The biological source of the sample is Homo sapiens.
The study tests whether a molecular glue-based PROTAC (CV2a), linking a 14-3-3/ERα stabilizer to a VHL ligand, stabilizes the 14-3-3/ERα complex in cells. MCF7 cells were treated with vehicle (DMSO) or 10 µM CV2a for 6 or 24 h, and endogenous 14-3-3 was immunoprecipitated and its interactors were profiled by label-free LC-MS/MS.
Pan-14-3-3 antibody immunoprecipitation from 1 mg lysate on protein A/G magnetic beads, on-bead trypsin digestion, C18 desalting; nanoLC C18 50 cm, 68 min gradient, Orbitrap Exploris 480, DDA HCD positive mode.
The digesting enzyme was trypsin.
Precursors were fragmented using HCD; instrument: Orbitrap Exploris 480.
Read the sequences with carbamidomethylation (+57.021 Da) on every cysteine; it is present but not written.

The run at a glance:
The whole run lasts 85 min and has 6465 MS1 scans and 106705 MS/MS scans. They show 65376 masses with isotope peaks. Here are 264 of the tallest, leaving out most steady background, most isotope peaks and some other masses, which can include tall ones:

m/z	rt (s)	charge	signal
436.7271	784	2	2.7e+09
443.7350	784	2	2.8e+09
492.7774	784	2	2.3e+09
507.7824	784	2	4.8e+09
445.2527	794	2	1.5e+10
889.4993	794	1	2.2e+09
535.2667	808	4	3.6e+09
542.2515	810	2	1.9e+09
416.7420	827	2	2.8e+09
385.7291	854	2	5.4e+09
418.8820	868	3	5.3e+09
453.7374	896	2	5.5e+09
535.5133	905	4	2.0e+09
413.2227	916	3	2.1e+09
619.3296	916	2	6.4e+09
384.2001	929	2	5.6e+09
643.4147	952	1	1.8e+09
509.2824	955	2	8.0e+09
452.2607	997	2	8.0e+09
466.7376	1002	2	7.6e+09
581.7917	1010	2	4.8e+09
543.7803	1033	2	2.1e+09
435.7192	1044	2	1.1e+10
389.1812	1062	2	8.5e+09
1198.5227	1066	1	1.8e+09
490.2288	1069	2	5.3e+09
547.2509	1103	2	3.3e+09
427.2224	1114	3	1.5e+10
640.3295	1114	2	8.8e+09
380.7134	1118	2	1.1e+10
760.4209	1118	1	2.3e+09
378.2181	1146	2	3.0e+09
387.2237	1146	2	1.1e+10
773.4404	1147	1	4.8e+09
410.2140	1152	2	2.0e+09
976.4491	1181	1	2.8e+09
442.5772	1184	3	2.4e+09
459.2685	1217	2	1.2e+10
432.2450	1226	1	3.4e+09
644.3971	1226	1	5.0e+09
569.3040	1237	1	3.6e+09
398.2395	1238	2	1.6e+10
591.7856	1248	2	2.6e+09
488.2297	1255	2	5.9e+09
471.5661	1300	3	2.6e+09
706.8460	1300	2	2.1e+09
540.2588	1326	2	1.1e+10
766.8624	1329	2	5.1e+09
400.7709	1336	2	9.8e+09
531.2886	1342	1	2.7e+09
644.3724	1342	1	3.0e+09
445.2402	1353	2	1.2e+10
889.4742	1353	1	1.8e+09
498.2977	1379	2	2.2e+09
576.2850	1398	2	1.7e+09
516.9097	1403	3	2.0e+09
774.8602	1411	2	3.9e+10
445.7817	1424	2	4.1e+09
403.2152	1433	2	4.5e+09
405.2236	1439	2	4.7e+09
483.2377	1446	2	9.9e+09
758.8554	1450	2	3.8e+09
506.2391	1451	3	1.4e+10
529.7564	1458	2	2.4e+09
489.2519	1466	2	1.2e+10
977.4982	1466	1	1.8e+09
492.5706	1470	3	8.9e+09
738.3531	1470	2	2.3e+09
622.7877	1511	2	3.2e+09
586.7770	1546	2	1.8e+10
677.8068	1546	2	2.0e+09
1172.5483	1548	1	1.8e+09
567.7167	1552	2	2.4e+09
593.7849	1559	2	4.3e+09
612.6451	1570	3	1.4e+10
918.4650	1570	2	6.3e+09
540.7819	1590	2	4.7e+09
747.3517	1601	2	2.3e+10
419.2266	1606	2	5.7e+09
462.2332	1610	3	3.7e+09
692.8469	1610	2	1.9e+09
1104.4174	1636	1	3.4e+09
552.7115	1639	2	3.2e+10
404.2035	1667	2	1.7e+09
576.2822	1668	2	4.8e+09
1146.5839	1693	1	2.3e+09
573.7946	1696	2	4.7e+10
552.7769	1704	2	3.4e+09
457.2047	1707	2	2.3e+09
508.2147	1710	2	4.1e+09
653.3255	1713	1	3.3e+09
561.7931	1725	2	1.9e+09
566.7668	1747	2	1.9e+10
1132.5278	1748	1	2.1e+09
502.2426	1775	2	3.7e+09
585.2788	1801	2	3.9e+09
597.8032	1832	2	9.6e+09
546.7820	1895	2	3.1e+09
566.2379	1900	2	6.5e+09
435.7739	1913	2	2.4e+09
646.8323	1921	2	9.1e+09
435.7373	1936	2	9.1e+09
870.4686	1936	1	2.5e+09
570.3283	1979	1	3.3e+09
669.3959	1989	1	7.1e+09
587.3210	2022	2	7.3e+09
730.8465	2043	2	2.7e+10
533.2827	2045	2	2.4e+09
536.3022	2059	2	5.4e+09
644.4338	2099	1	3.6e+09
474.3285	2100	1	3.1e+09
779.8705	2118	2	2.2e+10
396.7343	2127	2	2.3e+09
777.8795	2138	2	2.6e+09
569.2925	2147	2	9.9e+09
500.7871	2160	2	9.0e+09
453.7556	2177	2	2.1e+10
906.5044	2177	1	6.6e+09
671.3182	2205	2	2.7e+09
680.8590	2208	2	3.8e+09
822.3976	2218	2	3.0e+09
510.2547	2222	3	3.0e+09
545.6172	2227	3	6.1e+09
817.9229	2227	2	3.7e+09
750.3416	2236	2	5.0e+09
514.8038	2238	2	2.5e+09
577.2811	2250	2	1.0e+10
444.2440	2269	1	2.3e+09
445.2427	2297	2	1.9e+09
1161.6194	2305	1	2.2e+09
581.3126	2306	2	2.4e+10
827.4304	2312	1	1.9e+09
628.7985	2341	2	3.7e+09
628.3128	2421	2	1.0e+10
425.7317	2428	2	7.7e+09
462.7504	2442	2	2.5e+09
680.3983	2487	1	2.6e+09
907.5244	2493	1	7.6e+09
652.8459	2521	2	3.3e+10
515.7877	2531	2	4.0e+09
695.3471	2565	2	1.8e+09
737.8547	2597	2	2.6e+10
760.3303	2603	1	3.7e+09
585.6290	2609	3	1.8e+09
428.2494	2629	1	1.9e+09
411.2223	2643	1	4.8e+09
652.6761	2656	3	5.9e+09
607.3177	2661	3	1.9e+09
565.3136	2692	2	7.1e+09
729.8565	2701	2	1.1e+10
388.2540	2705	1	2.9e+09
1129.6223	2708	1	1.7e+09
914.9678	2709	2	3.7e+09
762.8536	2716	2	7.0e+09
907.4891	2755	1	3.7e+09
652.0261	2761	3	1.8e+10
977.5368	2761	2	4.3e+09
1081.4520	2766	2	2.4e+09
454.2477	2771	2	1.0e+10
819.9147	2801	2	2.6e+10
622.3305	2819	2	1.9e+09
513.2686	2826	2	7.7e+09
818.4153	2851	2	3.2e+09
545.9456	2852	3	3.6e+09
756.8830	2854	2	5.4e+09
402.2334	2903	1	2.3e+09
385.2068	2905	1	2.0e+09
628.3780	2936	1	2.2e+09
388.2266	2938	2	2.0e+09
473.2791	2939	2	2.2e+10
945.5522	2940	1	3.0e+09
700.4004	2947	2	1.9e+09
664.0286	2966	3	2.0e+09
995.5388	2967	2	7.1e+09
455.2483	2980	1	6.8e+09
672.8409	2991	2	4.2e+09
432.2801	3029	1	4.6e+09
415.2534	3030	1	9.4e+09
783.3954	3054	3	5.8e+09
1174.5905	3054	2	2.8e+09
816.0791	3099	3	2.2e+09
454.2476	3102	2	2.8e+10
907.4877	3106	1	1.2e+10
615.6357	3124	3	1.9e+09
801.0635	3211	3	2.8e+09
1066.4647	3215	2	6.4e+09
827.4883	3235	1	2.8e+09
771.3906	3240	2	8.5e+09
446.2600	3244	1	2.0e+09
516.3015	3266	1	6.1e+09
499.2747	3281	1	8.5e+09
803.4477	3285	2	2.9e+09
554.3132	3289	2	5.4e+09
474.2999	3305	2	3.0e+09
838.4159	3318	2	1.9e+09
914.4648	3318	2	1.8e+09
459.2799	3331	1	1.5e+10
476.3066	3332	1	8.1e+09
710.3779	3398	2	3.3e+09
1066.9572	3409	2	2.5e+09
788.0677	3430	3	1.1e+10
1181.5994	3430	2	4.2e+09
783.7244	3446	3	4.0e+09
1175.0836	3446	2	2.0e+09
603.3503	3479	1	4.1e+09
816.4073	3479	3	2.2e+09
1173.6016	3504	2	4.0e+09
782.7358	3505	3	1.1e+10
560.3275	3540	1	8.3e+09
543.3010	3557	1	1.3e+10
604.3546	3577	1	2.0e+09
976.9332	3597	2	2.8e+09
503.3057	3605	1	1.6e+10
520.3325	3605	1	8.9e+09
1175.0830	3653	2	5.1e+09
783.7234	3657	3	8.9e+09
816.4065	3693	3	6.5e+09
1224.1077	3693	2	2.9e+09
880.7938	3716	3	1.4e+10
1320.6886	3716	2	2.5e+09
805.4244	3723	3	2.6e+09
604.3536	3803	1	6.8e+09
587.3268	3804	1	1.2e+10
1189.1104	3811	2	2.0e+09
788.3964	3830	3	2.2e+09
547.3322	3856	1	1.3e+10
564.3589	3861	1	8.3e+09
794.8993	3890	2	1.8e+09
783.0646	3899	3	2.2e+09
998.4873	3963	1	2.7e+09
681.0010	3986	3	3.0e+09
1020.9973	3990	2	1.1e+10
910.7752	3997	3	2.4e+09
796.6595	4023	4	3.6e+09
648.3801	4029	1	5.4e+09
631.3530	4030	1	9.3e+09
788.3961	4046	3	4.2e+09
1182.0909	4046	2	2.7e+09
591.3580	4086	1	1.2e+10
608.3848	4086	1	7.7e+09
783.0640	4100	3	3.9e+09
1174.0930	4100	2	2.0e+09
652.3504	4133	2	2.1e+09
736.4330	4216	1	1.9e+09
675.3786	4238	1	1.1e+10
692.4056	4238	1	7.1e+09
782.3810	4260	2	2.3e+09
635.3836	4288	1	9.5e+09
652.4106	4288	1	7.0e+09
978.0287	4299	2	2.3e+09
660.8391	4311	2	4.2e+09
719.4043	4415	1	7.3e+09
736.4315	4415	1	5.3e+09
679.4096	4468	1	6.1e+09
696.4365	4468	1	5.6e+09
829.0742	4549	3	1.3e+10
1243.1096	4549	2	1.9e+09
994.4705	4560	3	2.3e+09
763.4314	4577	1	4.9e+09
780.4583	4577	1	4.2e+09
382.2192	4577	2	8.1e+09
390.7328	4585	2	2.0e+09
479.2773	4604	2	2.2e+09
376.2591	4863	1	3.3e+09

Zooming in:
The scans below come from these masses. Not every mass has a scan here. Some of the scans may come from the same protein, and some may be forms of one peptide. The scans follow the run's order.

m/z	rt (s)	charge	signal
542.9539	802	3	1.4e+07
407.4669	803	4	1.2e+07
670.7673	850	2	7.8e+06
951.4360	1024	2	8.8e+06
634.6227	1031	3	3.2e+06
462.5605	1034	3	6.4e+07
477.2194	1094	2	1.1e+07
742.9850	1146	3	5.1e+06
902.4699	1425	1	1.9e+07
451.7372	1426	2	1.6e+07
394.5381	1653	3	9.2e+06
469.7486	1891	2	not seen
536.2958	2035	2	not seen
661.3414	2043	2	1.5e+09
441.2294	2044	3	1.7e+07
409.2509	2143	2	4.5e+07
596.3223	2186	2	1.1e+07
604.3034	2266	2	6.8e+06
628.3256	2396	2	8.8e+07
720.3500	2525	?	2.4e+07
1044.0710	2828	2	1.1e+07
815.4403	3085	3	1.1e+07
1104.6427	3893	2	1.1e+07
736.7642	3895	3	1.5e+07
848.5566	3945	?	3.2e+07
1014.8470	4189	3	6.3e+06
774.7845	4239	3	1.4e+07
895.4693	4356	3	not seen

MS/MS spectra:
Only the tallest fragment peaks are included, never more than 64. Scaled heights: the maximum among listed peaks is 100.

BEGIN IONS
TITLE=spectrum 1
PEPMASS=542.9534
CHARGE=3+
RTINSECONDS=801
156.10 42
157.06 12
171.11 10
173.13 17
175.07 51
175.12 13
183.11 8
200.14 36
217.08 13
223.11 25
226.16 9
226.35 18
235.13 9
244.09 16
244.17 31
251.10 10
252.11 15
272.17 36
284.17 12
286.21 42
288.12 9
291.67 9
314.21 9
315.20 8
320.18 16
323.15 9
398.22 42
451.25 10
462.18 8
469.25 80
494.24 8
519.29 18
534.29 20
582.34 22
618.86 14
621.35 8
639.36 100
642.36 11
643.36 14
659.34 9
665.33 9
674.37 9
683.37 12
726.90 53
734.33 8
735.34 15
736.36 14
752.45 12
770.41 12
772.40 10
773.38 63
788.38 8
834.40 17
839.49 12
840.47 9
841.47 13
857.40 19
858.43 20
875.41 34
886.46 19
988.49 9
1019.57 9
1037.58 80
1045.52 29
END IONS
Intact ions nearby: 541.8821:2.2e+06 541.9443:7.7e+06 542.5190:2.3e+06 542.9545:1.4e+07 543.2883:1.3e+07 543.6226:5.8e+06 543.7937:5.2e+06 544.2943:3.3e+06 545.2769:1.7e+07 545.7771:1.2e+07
Possible identities:
1. SSSEAKPTSLGLAGGHK - 0.99
From: Protein capicua homolog (CIC, Q96RK0)
Interpreted peaks: 157.06: b2-H2O, 171.11: internal LG, 175.07: b2, 200.14: internal AK, 217.08: internal SE, 226.16: internal KP, 235.13: y5²⁺, 244.09: b3-H2O, 252.11: internal GGH, 284.17: y2, 288.12: internal SEA, 291.67: y6²⁺, 320.18: y7²⁺, 323.15: internal AGGH, 398.22: y4, 462.18: b5, 469.25: y5, 519.29: y11²⁺, 582.34: y6, 618.86: y13²⁺, 639.36: y7, 674.37: y14-H2O²⁺, 726.90: y15²⁺, 752.45: y8, 770.41: y16²⁺, 788.38: b8, 857.40: b9-H2O, 875.41: b9, 988.49: b10, 1019.57: y11-H2O, 1037.58: y11, 1045.52: b11

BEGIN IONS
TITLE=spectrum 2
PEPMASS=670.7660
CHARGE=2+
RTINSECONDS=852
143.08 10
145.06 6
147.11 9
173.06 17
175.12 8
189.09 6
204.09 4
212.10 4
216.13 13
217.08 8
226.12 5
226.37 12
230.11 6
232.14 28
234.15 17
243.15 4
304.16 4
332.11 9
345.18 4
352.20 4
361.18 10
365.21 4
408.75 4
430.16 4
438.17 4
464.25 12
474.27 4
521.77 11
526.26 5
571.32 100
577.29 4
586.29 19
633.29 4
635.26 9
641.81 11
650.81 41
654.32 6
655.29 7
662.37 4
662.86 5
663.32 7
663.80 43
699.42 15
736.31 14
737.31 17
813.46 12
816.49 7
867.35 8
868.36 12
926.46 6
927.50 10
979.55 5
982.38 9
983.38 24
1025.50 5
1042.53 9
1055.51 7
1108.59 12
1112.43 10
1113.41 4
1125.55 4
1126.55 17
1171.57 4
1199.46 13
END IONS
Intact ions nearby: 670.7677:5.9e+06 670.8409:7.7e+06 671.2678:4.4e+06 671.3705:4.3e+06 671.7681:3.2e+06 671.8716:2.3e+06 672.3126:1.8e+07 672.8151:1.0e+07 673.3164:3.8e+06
Possible identities:
1. AASEDMTSDEER - 0.90
From: Protein capicua homolog (CIC, Q96RK0)
Interpreted peaks: 143.08: b2, 175.12: y1, 212.10: b3-H2O, 230.11: b3, 304.16: y2, 635.26: y5, 736.31: y6, 867.35: y7, 982.38: y8

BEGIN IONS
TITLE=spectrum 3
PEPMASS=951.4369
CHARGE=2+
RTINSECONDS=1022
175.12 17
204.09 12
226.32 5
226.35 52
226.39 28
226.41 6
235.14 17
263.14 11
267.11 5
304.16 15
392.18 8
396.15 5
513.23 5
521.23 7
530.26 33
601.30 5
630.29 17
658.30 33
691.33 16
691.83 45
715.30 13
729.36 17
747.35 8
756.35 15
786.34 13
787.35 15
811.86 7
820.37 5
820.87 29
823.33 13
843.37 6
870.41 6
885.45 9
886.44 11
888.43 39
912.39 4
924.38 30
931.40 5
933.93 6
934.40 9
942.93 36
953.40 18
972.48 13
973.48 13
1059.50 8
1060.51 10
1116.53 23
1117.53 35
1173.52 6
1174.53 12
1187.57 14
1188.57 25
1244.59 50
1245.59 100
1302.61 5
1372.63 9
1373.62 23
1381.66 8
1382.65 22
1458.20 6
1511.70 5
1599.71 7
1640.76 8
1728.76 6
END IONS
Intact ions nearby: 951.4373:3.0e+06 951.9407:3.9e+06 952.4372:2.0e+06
Possible identities:
1. YVEEHGAGSSGVAGAPEER - 0.99
From: Protein capicua homolog (CIC, Q96RK0)
Interpreted peaks: 175.12: y1, 235.14: a2, 263.14: b2, 304.16: y2, 392.18: b3, 396.15: internal EEH, 513.23: y4-NH3, 521.23: b4, 530.26: y4, 601.30: y5, 691.33: y15²⁺, 715.30: b6, 729.36: y7, 747.35: y16-NH3²⁺, 786.34: b7, 811.86: y17-NH3²⁺, 820.37: y17²⁺, 843.37: b8, 885.45: y9, 912.39: b9-H2O, 942.93: precursor-NH3²⁺, 972.48: y10, 973.48: y10 isotope, 1059.50: y11, 1060.51: y11 isotope, 1116.53: y12, 1173.52: b12, 1187.57: y13, 1244.59: y14, 1372.63: b15, 1381.66: y15

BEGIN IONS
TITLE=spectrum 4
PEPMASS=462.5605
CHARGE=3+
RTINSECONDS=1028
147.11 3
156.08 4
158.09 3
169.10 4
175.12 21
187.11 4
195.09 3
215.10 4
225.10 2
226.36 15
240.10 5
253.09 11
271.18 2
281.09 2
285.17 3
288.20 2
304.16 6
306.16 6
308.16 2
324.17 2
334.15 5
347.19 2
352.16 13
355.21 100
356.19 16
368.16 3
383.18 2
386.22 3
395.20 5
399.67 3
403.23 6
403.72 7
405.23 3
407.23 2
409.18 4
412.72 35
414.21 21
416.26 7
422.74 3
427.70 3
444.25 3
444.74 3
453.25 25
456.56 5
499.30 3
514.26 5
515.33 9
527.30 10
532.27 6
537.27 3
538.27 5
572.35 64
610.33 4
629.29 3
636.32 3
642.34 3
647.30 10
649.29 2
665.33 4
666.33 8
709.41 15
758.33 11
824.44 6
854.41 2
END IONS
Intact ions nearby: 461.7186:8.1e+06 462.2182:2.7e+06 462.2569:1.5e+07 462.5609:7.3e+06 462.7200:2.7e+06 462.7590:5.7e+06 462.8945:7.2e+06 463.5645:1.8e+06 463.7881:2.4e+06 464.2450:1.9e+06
Possible identities:
1. RAGELT(-18.01)EDEVER - 0.45
2. RAGELTE(-18.01)DEVER - 0.40
From: Small ribosomal subunit protein uS13 (RPS18, P62269)
Interpreted peaks (top candidate): 158.09: y1-NH3, 175.12: y1, 285.17: b3, 304.16: y2, 386.22: a4, 403.23: y3, 414.21: b4, 427.70: b8²⁺, 456.56: precursor-H2O³⁺, 499.30: a5, 514.26: y4-H2O, 527.30: b5, 532.27: y4, 610.33: b6, 629.29: y5-H2O, 647.30: y5, 758.33: y6-H2O, 854.41: b8

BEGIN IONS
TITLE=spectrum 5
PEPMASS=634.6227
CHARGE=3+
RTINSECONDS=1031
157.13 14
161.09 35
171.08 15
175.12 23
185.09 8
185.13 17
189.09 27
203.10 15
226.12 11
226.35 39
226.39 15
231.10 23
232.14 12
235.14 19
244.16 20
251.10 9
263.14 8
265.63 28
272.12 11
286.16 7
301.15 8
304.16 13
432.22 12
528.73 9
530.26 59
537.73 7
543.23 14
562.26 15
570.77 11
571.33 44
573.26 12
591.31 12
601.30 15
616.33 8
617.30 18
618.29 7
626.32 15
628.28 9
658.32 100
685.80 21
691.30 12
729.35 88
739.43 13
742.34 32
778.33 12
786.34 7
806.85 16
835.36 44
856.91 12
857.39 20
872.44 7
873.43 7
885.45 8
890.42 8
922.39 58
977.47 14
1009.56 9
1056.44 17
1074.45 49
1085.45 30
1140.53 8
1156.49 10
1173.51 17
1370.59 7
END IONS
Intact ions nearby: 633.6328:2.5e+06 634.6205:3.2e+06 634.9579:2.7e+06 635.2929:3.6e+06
Same neutral mass as scan 3, at another charge and at about the same time. The peaks in common include scan 3's b7, b12, y1, y2, y4, y5, y7 and y9.
Possible identities:
1. YVEEHGAGSSGVAGAPEER - 0.90
From: Protein capicua homolog (CIC, Q96RK0)
Interpreted peaks: 175.12: y1, 226.12: internal GAP, 235.14: a2, 263.14: b2, 265.63: y4²⁺, 301.15: y5²⁺, 304.16: y2, 528.73: b11-H2O²⁺, 530.26: y4, 537.73: b11²⁺, 601.30: y5, 658.32: y6, 729.35: y7, 786.34: b7, 885.45: y9, 1056.44: b11-H2O, 1074.45: b11, 1173.51: b12
Looks chimeric with: LAYSGSESGADGR (2+, m/z 635.29): 185.13: b2, 232.14: y2, 562.26: y6, 691.30: y7, 778.33: y8, 835.36: y9, 922.39: y10, 1085.45: y11, 1156.49: y12

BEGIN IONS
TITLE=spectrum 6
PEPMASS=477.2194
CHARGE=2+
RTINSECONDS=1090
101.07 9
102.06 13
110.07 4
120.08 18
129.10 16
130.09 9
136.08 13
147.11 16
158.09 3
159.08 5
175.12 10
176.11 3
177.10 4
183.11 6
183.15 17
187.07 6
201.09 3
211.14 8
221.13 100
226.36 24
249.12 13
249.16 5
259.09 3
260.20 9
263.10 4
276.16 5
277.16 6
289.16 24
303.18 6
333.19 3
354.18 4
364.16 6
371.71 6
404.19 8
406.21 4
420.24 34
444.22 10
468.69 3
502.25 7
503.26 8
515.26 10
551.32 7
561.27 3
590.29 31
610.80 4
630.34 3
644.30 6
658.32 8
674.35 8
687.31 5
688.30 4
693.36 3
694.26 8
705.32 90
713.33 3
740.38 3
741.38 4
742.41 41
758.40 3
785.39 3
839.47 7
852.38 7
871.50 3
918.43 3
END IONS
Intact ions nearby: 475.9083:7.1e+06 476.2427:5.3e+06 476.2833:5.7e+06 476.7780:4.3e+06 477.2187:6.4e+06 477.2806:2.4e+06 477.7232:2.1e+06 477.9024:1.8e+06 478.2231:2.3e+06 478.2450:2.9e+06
Possible identities:
1. TFDSVDNR - 0.99
From: Protein capicua homolog (CIC, Q96RK0)
Interpreted peaks: 120.08: F immonium, 158.09: y1-NH3, 175.12: y1, 221.13: a2, 249.12: b2, 263.10: internal FD, 289.16: y2, 404.19: y3, 503.26: y4, 590.29: y5, 687.31: y6-H2O, 705.32: y6, 852.38: y7

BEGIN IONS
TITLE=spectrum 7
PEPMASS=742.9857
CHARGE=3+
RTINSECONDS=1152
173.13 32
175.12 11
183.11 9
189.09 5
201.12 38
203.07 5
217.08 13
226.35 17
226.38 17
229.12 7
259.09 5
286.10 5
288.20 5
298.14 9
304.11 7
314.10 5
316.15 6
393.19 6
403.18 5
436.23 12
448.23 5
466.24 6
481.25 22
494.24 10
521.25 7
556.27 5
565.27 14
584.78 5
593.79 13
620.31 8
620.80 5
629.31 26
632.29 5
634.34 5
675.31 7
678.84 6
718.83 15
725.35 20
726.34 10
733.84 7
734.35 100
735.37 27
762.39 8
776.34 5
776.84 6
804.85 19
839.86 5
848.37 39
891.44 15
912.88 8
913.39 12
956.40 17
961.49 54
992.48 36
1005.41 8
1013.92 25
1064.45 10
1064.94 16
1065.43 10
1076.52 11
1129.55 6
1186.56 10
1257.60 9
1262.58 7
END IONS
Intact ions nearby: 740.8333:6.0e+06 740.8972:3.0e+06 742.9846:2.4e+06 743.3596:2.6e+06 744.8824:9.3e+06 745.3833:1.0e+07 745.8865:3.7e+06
Possible identities:
1. VTDSESGDSSGEDPEGNKGFGR - 0.99
From: Protein capicua homolog (CIC, Q96RK0)
Interpreted peaks: 173.13: a2, 175.12: y1, 183.11: b2-H2O, 189.09: internal TD-CO, 201.12: b2, 203.07: internal DS, 217.08: internal TD, 286.10: internal TDS-H2O, 298.14: b3-H2O, 304.11: internal TDS, 316.15: b3, 403.18: b4, 436.23: y4, 481.25: y9²⁺, 675.31: y13²⁺, 718.83: y14²⁺, 776.34: y15²⁺, 776.84: y15²⁺ isotope, 804.85: y16²⁺, 848.37: y17²⁺, 912.88: y18²⁺, 913.39: y18²⁺ isotope, 956.40: y19²⁺, 961.49: y9, 1005.41: y20-NH3²⁺, 1013.92: y20²⁺, 1064.45: y21²⁺, 1064.94: y21²⁺ isotope, 1076.52: y10, 1262.58: y12
Looks chimeric with: EVAGHTEQLQMSR (2+, m/z 743.36): 229.12: b2, 393.19: y3, 494.24: b5, 521.25: y4, 634.34: y5, 762.39: y6, 891.44: y7, 992.48: y8, 1129.55: y9, 1186.56: y10, 1257.60: y11

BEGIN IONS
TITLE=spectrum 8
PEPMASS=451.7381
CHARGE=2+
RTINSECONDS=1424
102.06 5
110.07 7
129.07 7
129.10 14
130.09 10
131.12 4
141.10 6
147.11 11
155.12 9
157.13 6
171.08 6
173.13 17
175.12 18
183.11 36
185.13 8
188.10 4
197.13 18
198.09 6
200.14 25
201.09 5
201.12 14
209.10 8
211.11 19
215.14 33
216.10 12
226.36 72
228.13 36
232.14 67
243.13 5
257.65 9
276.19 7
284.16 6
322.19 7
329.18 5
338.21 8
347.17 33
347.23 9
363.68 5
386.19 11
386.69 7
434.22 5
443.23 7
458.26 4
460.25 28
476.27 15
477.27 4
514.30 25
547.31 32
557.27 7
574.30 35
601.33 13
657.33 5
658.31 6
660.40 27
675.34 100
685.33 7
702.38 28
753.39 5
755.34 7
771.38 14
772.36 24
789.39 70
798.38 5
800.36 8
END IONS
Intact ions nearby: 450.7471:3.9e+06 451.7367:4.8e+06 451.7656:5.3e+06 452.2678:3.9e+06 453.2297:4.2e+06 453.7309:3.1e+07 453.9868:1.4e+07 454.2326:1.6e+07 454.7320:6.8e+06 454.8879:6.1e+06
Possible identities:
1. LNTNIDGR - 0.99
From: Small ribosomal subunit protein uS13 (RPS18, P62269)
Interpreted peaks: 175.12: y1, 188.10: internal NT-CO, 198.09: internal NT-H2O, 200.14: a2, 211.11: b2-NH3, 216.10: internal NT, 228.13: b2, 232.14: y2, 329.18: b3, 347.17: y3, 386.19: y7-H2O²⁺, 386.69: y7-NH3²⁺, 443.23: b4, 460.25: y4, 557.27: y5-NH3, 574.30: y5, 657.33: y6-H2O, 658.31: y6-NH3, 675.34: y6, 771.38: y7-H2O, 772.36: y7-NH3, 789.39: y7

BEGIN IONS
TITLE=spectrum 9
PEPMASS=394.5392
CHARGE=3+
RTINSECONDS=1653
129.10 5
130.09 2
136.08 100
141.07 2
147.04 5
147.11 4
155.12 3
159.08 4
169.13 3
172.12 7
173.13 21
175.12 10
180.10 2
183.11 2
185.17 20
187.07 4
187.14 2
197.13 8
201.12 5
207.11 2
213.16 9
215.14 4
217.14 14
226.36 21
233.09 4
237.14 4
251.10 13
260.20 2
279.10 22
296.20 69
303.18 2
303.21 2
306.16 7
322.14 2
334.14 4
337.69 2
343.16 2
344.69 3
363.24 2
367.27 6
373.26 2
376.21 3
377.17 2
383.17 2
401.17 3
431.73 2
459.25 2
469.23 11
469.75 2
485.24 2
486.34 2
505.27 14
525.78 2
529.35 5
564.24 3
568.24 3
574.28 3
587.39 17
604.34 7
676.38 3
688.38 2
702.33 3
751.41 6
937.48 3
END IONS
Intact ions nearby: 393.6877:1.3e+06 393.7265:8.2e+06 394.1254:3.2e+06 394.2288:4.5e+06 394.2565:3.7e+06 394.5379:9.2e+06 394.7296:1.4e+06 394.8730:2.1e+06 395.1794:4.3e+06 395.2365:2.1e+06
Possible identities:
1. MIGEFVSDRK - 0.90
From: Golgi-specific brefeldin A-resistance guanine nucleotide exchange factor 1 (GBF1, Q92538)
Interpreted peaks: 129.10: y1-H2O, 130.09: y1-NH3, 147.11: y1, 217.14: a2, 303.21: y2, 376.21: y6²⁺, 431.73: y7-H2O²⁺, 505.27: y4, 525.78: y9²⁺, 604.34: y5, 751.41: y6, 937.48: y8

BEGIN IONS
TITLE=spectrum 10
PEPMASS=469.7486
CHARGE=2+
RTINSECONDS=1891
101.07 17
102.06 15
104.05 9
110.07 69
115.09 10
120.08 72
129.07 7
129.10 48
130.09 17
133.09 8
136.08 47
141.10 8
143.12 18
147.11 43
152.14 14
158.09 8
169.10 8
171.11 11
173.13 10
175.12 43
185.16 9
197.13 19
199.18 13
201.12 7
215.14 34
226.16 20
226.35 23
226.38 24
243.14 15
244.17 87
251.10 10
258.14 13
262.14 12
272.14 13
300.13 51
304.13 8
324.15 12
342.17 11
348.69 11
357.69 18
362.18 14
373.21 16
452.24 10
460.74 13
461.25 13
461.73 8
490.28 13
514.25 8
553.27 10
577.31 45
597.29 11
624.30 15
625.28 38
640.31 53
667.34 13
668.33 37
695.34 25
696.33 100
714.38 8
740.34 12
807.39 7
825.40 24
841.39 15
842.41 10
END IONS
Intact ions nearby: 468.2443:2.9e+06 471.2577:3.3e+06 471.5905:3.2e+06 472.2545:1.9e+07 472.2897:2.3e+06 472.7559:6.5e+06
Possible identities:
1. (-17.03)-QIHSMIAR - 0.99
From: Semaphorin-3C (SEMA3C, Q99985)
Interpreted peaks: 101.07: Q immonium, 104.05: M immonium, 110.07: H immonium, 158.09: y1-NH3, 175.12: y1, 197.13: a2, 348.69: y6-H2O²⁺, 357.69: y6²⁺, 362.18: b3, 460.74: precursor-H2O²⁺, 461.25: precursor-H2O²⁺ isotope, 490.28: y4, 577.31: y5, 714.38: y6

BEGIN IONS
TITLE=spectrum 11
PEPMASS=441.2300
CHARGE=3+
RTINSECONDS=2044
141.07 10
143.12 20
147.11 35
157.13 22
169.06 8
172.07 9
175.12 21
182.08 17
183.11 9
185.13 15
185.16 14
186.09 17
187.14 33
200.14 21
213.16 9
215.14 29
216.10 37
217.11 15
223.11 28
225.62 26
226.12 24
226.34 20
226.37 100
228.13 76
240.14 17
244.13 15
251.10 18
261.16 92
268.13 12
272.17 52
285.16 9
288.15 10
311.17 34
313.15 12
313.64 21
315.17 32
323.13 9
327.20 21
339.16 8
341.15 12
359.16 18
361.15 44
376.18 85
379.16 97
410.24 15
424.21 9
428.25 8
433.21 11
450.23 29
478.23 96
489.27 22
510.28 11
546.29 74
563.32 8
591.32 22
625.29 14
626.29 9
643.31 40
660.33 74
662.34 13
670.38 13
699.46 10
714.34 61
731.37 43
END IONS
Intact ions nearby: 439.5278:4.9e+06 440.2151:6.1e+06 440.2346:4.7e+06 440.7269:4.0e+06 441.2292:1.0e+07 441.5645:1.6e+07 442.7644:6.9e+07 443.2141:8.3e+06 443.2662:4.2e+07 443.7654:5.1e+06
Possible identities:
1. YSQVLANGLDNK - 0.99
From: Small ribosomal subunit protein uS13 (RPS18, P62269)
Interpreted peaks: 147.11: y1, 157.13: internal LA-CO, 172.07: internal NG, 185.13: internal LA, 185.16: internal VL-CO, 186.09: internal AN, 200.14: internal QV-CO, 213.16: internal VL, 216.10: internal SQ, 223.11: a2, 228.13: internal QV, 244.13: y2-NH3, 251.10: b2, 261.16: y2, 285.16: internal NGL, 315.17: internal SQV, 359.16: y3-NH3, 361.15: b3-H2O, 376.18: y3, 379.16: b3, 428.25: internal SQVL, 450.23: a4, 478.23: b4, 546.29: y5, 563.32: a5, 591.32: b5, 643.31: y6-NH3, 660.33: y6, 662.34: b6, 714.34: y7-NH3, 731.37: y7

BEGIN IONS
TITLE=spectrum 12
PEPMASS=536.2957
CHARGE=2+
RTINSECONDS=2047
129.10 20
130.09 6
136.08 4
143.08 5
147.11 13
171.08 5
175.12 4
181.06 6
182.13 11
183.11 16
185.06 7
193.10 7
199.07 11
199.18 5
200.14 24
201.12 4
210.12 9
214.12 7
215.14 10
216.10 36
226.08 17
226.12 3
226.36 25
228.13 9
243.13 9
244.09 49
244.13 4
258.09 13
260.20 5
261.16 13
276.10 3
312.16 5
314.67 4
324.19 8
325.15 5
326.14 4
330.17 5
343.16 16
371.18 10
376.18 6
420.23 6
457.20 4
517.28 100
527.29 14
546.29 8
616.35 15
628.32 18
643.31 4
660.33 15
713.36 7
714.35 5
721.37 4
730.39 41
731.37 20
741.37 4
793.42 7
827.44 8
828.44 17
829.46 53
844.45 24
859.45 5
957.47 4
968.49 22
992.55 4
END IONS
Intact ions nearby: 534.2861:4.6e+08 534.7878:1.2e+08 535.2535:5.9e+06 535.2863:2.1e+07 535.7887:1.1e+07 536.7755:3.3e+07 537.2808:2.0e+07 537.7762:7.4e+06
Against scan 11, the neutral mass is about 250.09 Da lighter. The peaks in common include that scan's y1, y2, y3, y5, y6 and y7. Moved by the same mass: scan 11's b4 to 228.13 (b2 here).
Possible identities:
1. QVLANGLDNK - 0.99
From: Small ribosomal subunit protein uS13 (RPS18, P62269)
Interpreted peaks: 129.10: y1-H2O, 130.09: y1-NH3, 147.11: y1, 200.14: a2, 210.12: b2-H2O, 228.13: b2, 244.13: y2-NH3, 261.16: y2, 324.19: b3-NH3, 343.16: internal LDN, 376.18: y3, 527.29: precursor-H2O²⁺, 546.29: y5, 643.31: y6-NH3, 660.33: y6, 713.36: y7-H2O, 714.35: y7-NH3, 731.37: y7, 793.42: b8-H2O, 844.45: y8

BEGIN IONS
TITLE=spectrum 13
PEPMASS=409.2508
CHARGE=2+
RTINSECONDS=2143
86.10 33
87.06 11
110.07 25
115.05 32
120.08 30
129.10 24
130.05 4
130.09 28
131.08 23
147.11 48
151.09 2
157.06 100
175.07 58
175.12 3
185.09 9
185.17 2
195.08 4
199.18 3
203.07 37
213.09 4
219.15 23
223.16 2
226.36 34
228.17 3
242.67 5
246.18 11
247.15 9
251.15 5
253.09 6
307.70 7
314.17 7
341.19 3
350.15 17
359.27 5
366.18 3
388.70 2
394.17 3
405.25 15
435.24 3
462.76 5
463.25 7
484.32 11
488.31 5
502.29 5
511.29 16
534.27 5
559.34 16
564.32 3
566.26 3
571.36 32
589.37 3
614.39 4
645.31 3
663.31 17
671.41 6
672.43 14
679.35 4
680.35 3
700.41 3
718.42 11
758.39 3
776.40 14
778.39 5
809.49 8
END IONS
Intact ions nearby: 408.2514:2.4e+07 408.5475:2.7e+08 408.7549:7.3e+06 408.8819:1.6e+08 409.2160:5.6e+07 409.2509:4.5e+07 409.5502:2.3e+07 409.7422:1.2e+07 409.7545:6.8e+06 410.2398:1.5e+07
Possible identities:
1. VFSPVIR - 0.95
From: Protein capicua homolog (CIC, Q96RK0)
Interpreted peaks: 86.10: L/I immonium, 120.08: F immonium, 175.12: y1, 219.15: a2, 242.67: y4²⁺, 247.15: b2, 484.32: y4, 571.36: y5, 700.41: y6-H2O, 718.42: y6
Looks chimeric with: SDPDHLAELVK (3+, m/z 408.55): 147.11: y1, 203.07: b2, 246.18: y2, 359.27: y3, 488.31: y4, 559.34: y5, 672.43: y6, 809.49: y7

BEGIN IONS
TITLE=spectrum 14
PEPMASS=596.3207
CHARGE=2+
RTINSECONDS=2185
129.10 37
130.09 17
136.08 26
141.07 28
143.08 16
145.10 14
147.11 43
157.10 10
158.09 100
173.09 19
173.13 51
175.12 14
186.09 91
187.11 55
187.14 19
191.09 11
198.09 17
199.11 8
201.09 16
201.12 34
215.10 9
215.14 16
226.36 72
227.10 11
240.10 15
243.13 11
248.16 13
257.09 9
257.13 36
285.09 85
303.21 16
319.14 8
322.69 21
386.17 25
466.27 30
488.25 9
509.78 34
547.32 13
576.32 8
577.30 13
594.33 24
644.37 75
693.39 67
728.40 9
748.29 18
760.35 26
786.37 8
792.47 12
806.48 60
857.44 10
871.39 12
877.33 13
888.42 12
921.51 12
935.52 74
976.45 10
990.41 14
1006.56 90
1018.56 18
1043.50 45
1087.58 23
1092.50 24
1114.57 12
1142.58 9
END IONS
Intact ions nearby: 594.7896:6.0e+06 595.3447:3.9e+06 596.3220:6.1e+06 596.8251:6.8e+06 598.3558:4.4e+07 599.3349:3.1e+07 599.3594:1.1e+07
Possible identities:
1. NAAEIVQYGVK - 0.99
From: Semaphorin-3C (SEMA3C, Q99985)
Interpreted peaks: 129.10: y1-H2O, 130.09: y1-NH3, 136.08: Y immonium, 143.08: internal AA, 147.11: y1, 157.10: internal GV, 158.09: a2, 173.09: internal AE-CO, 186.09: b2, 201.09: internal AE, 215.14: internal EI-CO, 240.10: b3-NH3, 243.13: internal EI, 257.13: b3, 303.21: y3, 386.17: b4, 466.27: y4, 577.30: y5-NH3, 594.33: y5, 693.39: y6, 806.48: y7, 935.52: y8, 1006.56: y9

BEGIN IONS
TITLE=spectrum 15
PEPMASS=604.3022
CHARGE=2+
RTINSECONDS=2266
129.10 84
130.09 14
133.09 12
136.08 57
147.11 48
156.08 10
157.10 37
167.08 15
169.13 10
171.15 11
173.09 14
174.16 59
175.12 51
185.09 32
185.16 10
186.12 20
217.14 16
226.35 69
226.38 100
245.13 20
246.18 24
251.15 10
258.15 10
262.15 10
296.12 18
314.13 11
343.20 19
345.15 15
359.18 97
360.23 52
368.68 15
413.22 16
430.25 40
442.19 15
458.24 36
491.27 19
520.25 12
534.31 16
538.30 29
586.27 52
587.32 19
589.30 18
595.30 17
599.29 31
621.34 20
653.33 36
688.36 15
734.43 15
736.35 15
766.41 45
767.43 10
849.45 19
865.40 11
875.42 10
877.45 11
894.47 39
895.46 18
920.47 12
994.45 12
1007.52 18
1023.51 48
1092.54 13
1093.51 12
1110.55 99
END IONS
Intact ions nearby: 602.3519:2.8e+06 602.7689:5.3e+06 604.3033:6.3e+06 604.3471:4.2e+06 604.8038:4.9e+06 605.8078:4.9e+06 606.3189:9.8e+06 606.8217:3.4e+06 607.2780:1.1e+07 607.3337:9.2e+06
Possible identities:
1. PSEQLDYLSR - 0.99
From: Double-stranded RNA-binding protein Staufen homolog 1 (STAU1, O95793)
Interpreted peaks: 136.08: Y immonium, 157.10: a2, 167.08: b2-H2O, 175.12: y1, 185.09: b2, 262.15: y2, 296.12: b3-H2O, 314.13: b3, 442.19: b4, 538.30: y4, 595.30: precursor-H2O²⁺, 653.33: y5, 766.41: y6, 877.45: y7-NH3, 894.47: y7, 1023.51: y8, 1092.54: y9-H2O, 1110.55: y9

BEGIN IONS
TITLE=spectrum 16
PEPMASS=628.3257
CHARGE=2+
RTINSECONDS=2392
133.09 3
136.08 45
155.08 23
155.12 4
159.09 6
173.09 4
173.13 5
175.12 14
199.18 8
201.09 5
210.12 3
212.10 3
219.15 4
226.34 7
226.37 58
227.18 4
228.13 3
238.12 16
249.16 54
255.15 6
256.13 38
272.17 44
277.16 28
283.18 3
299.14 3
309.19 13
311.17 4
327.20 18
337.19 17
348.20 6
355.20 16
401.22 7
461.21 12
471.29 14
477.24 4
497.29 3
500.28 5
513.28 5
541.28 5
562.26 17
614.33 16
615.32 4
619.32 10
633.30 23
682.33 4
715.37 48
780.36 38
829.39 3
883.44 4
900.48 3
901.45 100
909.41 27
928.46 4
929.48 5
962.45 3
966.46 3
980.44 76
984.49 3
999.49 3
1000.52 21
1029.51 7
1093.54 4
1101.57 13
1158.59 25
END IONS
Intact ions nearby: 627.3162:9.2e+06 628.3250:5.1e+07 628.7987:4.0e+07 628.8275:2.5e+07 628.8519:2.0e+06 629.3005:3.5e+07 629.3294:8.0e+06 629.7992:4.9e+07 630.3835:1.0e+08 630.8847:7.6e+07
Possible identities:
1. PGTVWTNVEPR - 0.99
From: Protein capicua homolog (CIC, Q96RK0)
Interpreted peaks: 155.08: b2, 159.09: W immonium, 175.12: y1, 228.13: a3, 238.12: b3-H2O, 255.15: y2-NH3, 256.13: b3, 272.17: y2, 327.20: a4, 337.19: b4-H2O, 355.20: b4, 401.22: y3, 500.28: y4, 513.28: a5, 541.28: b5, 614.33: y5, 619.32: precursor-H2O²⁺, 715.37: y6, 883.44: y7-H2O, 901.45: y7, 966.46: b9-H2O, 984.49: b9, 1000.52: y8, 1101.57: y9, 1158.59: y10

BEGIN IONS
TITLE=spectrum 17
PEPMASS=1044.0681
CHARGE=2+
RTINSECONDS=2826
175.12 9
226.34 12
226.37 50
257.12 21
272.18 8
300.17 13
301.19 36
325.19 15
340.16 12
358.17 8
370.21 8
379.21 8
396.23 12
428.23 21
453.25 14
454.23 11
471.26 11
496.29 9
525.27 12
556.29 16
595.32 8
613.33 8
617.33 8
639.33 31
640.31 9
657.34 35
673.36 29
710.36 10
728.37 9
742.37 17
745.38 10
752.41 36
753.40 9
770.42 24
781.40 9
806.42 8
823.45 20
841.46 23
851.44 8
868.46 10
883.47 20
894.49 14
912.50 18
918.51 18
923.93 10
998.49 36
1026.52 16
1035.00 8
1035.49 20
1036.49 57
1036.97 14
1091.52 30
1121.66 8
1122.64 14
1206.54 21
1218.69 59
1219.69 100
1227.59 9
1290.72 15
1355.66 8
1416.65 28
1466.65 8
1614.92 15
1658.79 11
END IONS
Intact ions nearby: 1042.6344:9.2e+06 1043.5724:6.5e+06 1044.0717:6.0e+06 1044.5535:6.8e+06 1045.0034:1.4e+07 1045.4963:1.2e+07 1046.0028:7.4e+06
Possible identities:
1. AQSVSPVQAPPPGGSAQ(+0.98)LLPGK - 0.40
2. other - 0.60
From: Protein capicua homolog (CIC, Q96RK0), if the peptide is right
Interpreted peaks: 301.19: y3, 851.44: b9-NH3, 868.46: b9, 1122.64: y12, 1219.69: y13, 1290.72: y14, 1614.92: y17

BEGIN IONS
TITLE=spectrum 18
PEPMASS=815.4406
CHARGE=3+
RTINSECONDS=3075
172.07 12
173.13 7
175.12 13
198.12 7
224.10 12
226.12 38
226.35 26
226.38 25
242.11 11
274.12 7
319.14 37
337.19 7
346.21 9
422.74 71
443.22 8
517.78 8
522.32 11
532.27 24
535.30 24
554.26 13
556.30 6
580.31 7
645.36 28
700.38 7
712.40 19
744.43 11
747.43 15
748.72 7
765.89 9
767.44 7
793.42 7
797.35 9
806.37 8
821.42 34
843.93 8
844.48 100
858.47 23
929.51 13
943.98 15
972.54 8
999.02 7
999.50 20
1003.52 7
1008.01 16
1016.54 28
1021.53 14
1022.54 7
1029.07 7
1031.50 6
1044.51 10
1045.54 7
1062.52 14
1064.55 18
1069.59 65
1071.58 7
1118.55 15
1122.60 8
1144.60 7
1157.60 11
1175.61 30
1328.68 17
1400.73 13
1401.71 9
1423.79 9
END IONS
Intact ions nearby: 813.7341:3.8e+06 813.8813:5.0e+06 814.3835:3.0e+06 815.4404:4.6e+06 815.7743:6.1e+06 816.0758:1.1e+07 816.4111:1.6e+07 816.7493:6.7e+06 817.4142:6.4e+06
Possible identities:
1. LSPGPSSQPGLPGSLPQPPQPLHR - 0.90
From: Protein capicua homolog (CIC, Q96RK0)
Interpreted peaks: 173.13: a2, 175.12: y1, 224.10: internal SPG-H2O, 242.11: internal SPG, 337.19: b4-H2O, 422.74: y7²⁺, 522.32: y4, 535.30: y9²⁺, 554.26: internal PGPSSQ, 580.31: internal PGSLPQ, 712.40: y13²⁺, 747.43: y6, 844.48: y7, 972.54: y8, 1003.52: b11-H2O, 1021.53: b11, 1069.59: y9, 1122.60: y22²⁺, 1157.60: b13-H2O, 1175.61: b13, 1423.79: y13
Looks chimeric with: NGFIQSLKDDPSQSANVLGEAQK (3+, m/z 816.08): 172.07: b2, 319.14: b3, 346.21: y3, 532.27: y5, 645.36: y6, 744.43: y7, 858.47: y8, 929.51: y9, 1016.54: y10, 1118.55: b10, 1144.60: y11, 1328.68: y13

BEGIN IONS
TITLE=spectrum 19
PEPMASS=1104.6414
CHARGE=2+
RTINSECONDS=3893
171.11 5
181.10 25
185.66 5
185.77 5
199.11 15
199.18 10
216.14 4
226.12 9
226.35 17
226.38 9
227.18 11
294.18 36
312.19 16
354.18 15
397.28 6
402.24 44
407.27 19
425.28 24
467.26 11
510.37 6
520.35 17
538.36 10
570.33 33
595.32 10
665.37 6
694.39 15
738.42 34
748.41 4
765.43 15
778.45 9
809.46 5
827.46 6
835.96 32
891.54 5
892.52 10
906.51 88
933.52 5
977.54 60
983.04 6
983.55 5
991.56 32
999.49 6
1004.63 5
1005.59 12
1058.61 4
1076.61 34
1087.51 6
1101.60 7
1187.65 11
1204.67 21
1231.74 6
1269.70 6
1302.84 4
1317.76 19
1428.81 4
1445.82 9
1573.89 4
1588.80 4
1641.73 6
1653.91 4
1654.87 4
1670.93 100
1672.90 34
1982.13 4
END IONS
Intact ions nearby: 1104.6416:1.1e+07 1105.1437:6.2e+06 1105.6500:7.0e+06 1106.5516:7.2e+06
Possible identities:
1. ILPTLPQQLQVAPAPAPAPGTK - 0.99
From: Protein capicua homolog (CIC, Q96RK0)
Interpreted peaks: 171.11: internal VA, 181.10: internal PT-H2O, 199.11: internal PT, 199.18: a2, 226.12: internal PQ, 227.18: b2, 294.18: internal LPT-H2O, 312.19: internal LPT, 354.18: internal PQQ, 397.28: a4, 402.24: y4, 407.27: b4-H2O, 425.28: b4, 467.26: internal LPQQ, 510.37: a5, 520.35: b5-H2O, 538.36: b5, 570.33: y6, 595.32: internal PQQLQ, 665.37: internal PTLPQQ, 694.39: internal PQQLQV, 738.42: y8, 809.46: y9, 827.46: y17-NH3²⁺, 835.96: y17²⁺, 891.54: b8, 892.52: y18²⁺, 906.51: y10, 977.54: y11, 983.04: y20-NH3²⁺, 991.56: y20²⁺, 1058.61: y12-H2O, 1076.61: y12, 1187.65: y13-NH3, 1204.67: y13, 1231.74: b11, 1317.76: y14, 1428.81: y15-NH3, 1445.82: y15, 1573.89: y16, 1653.91: y17-NH3, 1670.93: y17, 1982.13: y20

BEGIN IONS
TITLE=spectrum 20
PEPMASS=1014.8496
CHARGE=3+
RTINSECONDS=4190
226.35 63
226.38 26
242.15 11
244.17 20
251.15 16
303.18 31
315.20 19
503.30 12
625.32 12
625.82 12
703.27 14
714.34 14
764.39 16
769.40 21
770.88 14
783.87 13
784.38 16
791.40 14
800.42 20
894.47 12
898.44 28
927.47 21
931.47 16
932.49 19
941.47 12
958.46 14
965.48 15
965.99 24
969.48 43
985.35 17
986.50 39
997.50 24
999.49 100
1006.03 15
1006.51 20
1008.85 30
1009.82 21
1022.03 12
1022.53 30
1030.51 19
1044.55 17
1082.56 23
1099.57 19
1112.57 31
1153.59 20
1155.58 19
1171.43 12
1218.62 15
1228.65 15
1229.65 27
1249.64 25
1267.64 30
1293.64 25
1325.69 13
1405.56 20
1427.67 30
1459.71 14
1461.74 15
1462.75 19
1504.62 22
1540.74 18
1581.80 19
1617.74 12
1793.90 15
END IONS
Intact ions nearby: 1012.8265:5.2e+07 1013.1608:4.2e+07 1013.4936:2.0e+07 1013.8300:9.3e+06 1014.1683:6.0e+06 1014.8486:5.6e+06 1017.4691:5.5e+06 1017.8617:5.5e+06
Possible identities:
1. GPPAPATATPAPTSPFPSATAGSMTYSLVAPK as its M+1 isotope - 0.60
2. other - 0.40
From: Protein capicua homolog (CIC, Q96RK0), if the peptide is right
Interpreted peaks: 244.17: y2, 315.20: y3, 764.39: b9, 932.49: b11, 1008.85: precursor-NH3³⁺, 1112.57: b13-H2O, 1153.59: y11, 1267.64: y26-NH3²⁺, 1461.74: b16, 1462.75: b16 isotope

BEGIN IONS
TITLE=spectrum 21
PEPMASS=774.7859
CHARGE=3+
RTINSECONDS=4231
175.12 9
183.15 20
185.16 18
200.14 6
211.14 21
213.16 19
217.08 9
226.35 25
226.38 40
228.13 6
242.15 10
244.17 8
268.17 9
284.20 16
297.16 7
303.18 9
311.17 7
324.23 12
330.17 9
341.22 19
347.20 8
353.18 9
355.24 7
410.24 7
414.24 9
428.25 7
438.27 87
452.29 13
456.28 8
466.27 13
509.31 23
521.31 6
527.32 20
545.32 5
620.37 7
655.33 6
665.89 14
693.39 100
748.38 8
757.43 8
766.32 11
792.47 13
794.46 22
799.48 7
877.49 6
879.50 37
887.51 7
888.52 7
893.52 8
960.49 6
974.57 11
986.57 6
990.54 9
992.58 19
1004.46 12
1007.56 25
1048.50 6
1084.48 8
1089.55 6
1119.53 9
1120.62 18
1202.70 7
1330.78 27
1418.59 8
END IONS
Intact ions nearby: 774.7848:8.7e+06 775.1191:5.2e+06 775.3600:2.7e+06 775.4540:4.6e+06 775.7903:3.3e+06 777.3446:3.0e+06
Possible identities:
1. VLAATAPTPGIPILQSVPSAPPPK - 0.99
From: Protein capicua homolog (CIC, Q96RK0)
Interpreted peaks: 183.15: internal IP-CO, 185.16: a2, 211.14: internal IP, 213.16: b2, 242.15: internal LQ, 244.17: y2, 268.17: internal PGI, 284.20: b3, 324.23: internal IPI, 341.22: y3, 347.20: y7²⁺, 353.18: internal PTPG, 355.24: b4, 438.27: y4, 452.29: internal PILQ, 456.28: b5, 466.27: internal PTPGI, 509.31: y5, 527.32: b6, 665.89: y13²⁺, 693.39: y7, 792.47: y8, 799.48: y16²⁺, 879.50: b10, 974.57: b11-H2O, 992.58: b11, 1007.56: y10, 1330.78: y13

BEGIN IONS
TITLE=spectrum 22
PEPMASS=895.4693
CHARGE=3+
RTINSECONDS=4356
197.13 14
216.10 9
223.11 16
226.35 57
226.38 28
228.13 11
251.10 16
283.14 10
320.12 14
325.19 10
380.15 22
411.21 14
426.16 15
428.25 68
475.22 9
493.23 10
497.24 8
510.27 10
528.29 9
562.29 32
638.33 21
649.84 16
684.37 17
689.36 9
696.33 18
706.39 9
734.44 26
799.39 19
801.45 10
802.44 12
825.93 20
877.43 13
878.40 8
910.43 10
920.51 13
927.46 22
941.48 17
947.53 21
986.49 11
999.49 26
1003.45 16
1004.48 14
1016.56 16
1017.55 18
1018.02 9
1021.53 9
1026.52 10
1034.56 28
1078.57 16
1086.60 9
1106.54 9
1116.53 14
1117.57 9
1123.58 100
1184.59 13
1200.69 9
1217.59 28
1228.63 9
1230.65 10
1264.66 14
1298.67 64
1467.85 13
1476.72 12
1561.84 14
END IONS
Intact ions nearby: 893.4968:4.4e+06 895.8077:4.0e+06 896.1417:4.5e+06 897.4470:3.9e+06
Possible identities:
1. GGGAGQPLPLVSPPFSVPVQN(+0.98)GAQPPSK - 0.90
From: Protein capicua homolog (CIC, Q96RK0)
Interpreted peaks: 325.19: internal PVQ, 428.25: y4, 497.24: internal PVQN(+0.98)G, 528.29: internal PPFSV, 562.29: y11²⁺, 638.33: b8, 684.37: y7, 799.39: y8, 825.93: y16²⁺, 910.43: y9-NH3, 927.46: y9, 947.53: b11, 1016.56: b12-H2O, 1017.55: b12-NH3, 1026.52: y10, 1034.56: b12, 1123.58: y11, 1561.84: b17

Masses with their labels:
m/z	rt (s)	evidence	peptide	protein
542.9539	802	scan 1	SSSEAKPTSLGLAGGHK	CIC
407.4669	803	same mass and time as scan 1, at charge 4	SSSEAKPTSLGLAGGHK	CIC
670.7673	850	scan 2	AASEDMTSDEER	CIC
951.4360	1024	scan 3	YVEEHGAGSSGVAGAPEER	CIC
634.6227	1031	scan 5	YVEEHGAGSSGVAGAPEER	CIC
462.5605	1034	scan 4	RAGELT(-18.01)EDEVER (site uncertain)	RPS18
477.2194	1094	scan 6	TFDSVDNR	CIC
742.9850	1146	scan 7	VTDSESGDSSGEDPEGNKGFGR	CIC
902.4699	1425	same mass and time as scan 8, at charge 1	LNTNIDGR	RPS18
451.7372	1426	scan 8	LNTNIDGR	RPS18
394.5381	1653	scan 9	MIGEFVSDRK	GBF1
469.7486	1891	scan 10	(-17.03)-QIHSMIAR	SEMA3C
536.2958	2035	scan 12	QVLANGLDNK	RPS18
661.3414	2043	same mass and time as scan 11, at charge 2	YSQVLANGLDNK	RPS18
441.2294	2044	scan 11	YSQVLANGLDNK	RPS18
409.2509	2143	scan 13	VFSPVIR	CIC
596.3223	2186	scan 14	NAAEIVQYGVK	SEMA3C
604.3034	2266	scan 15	PSEQLDYLSR	STAU1
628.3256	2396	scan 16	PGTVWTNVEPR	CIC
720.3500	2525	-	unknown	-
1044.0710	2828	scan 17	AQSVSPVQAPPPGGSAQ(+0.98)LLPGK (only a guess)	CIC, if the peptide is right
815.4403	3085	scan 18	LSPGPSSQPGLPGSLPQPPQPLHR	CIC
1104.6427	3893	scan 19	ILPTLPQQLQVAPAPAPAPGTK	CIC
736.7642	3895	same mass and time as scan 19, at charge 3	ILPTLPQQLQVAPAPAPAPGTK	CIC
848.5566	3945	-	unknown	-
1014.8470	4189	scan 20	GPPAPATATPAPTSPFPSATAGSMTYSLVAPK as its M+1 isotope (uncertain)	CIC, if the peptide is right
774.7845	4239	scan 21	VLAATAPTPGIPILQSVPSAPPPK	CIC
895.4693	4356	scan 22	GGGAGQPLPLVSPPFSVPVQN(+0.98)GAQPPSK	CIC

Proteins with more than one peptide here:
- Scans 1, 2, 3, 5, 6, 7, 13, 16, 18, 19, 21 and 22: 11 peptides of Protein capicua homolog (CIC, Q96RK0). These scans cover residues 122-140, 300-323, 929-939, 1186-1202, 1338-1349, 1380-1401, 1403-1409, 1737-1758, 1785-1808, 1844-1871 and 2250-2257 of its 2517 residues. Scans 17 and 20 may belong here too.
- Scans 4, 8, 11 and 12: 4 peptides of Small ribosomal subunit protein uS13 (RPS18, P62269). These scans cover residues 16-23, 55-66 and 95-106 of its 152 residues.
- Scans 10 and 14: 2 peptides of Semaphorin-3C (SEMA3C, Q99985). These scans cover residues 257-264 and 574-584 of its 751 residues.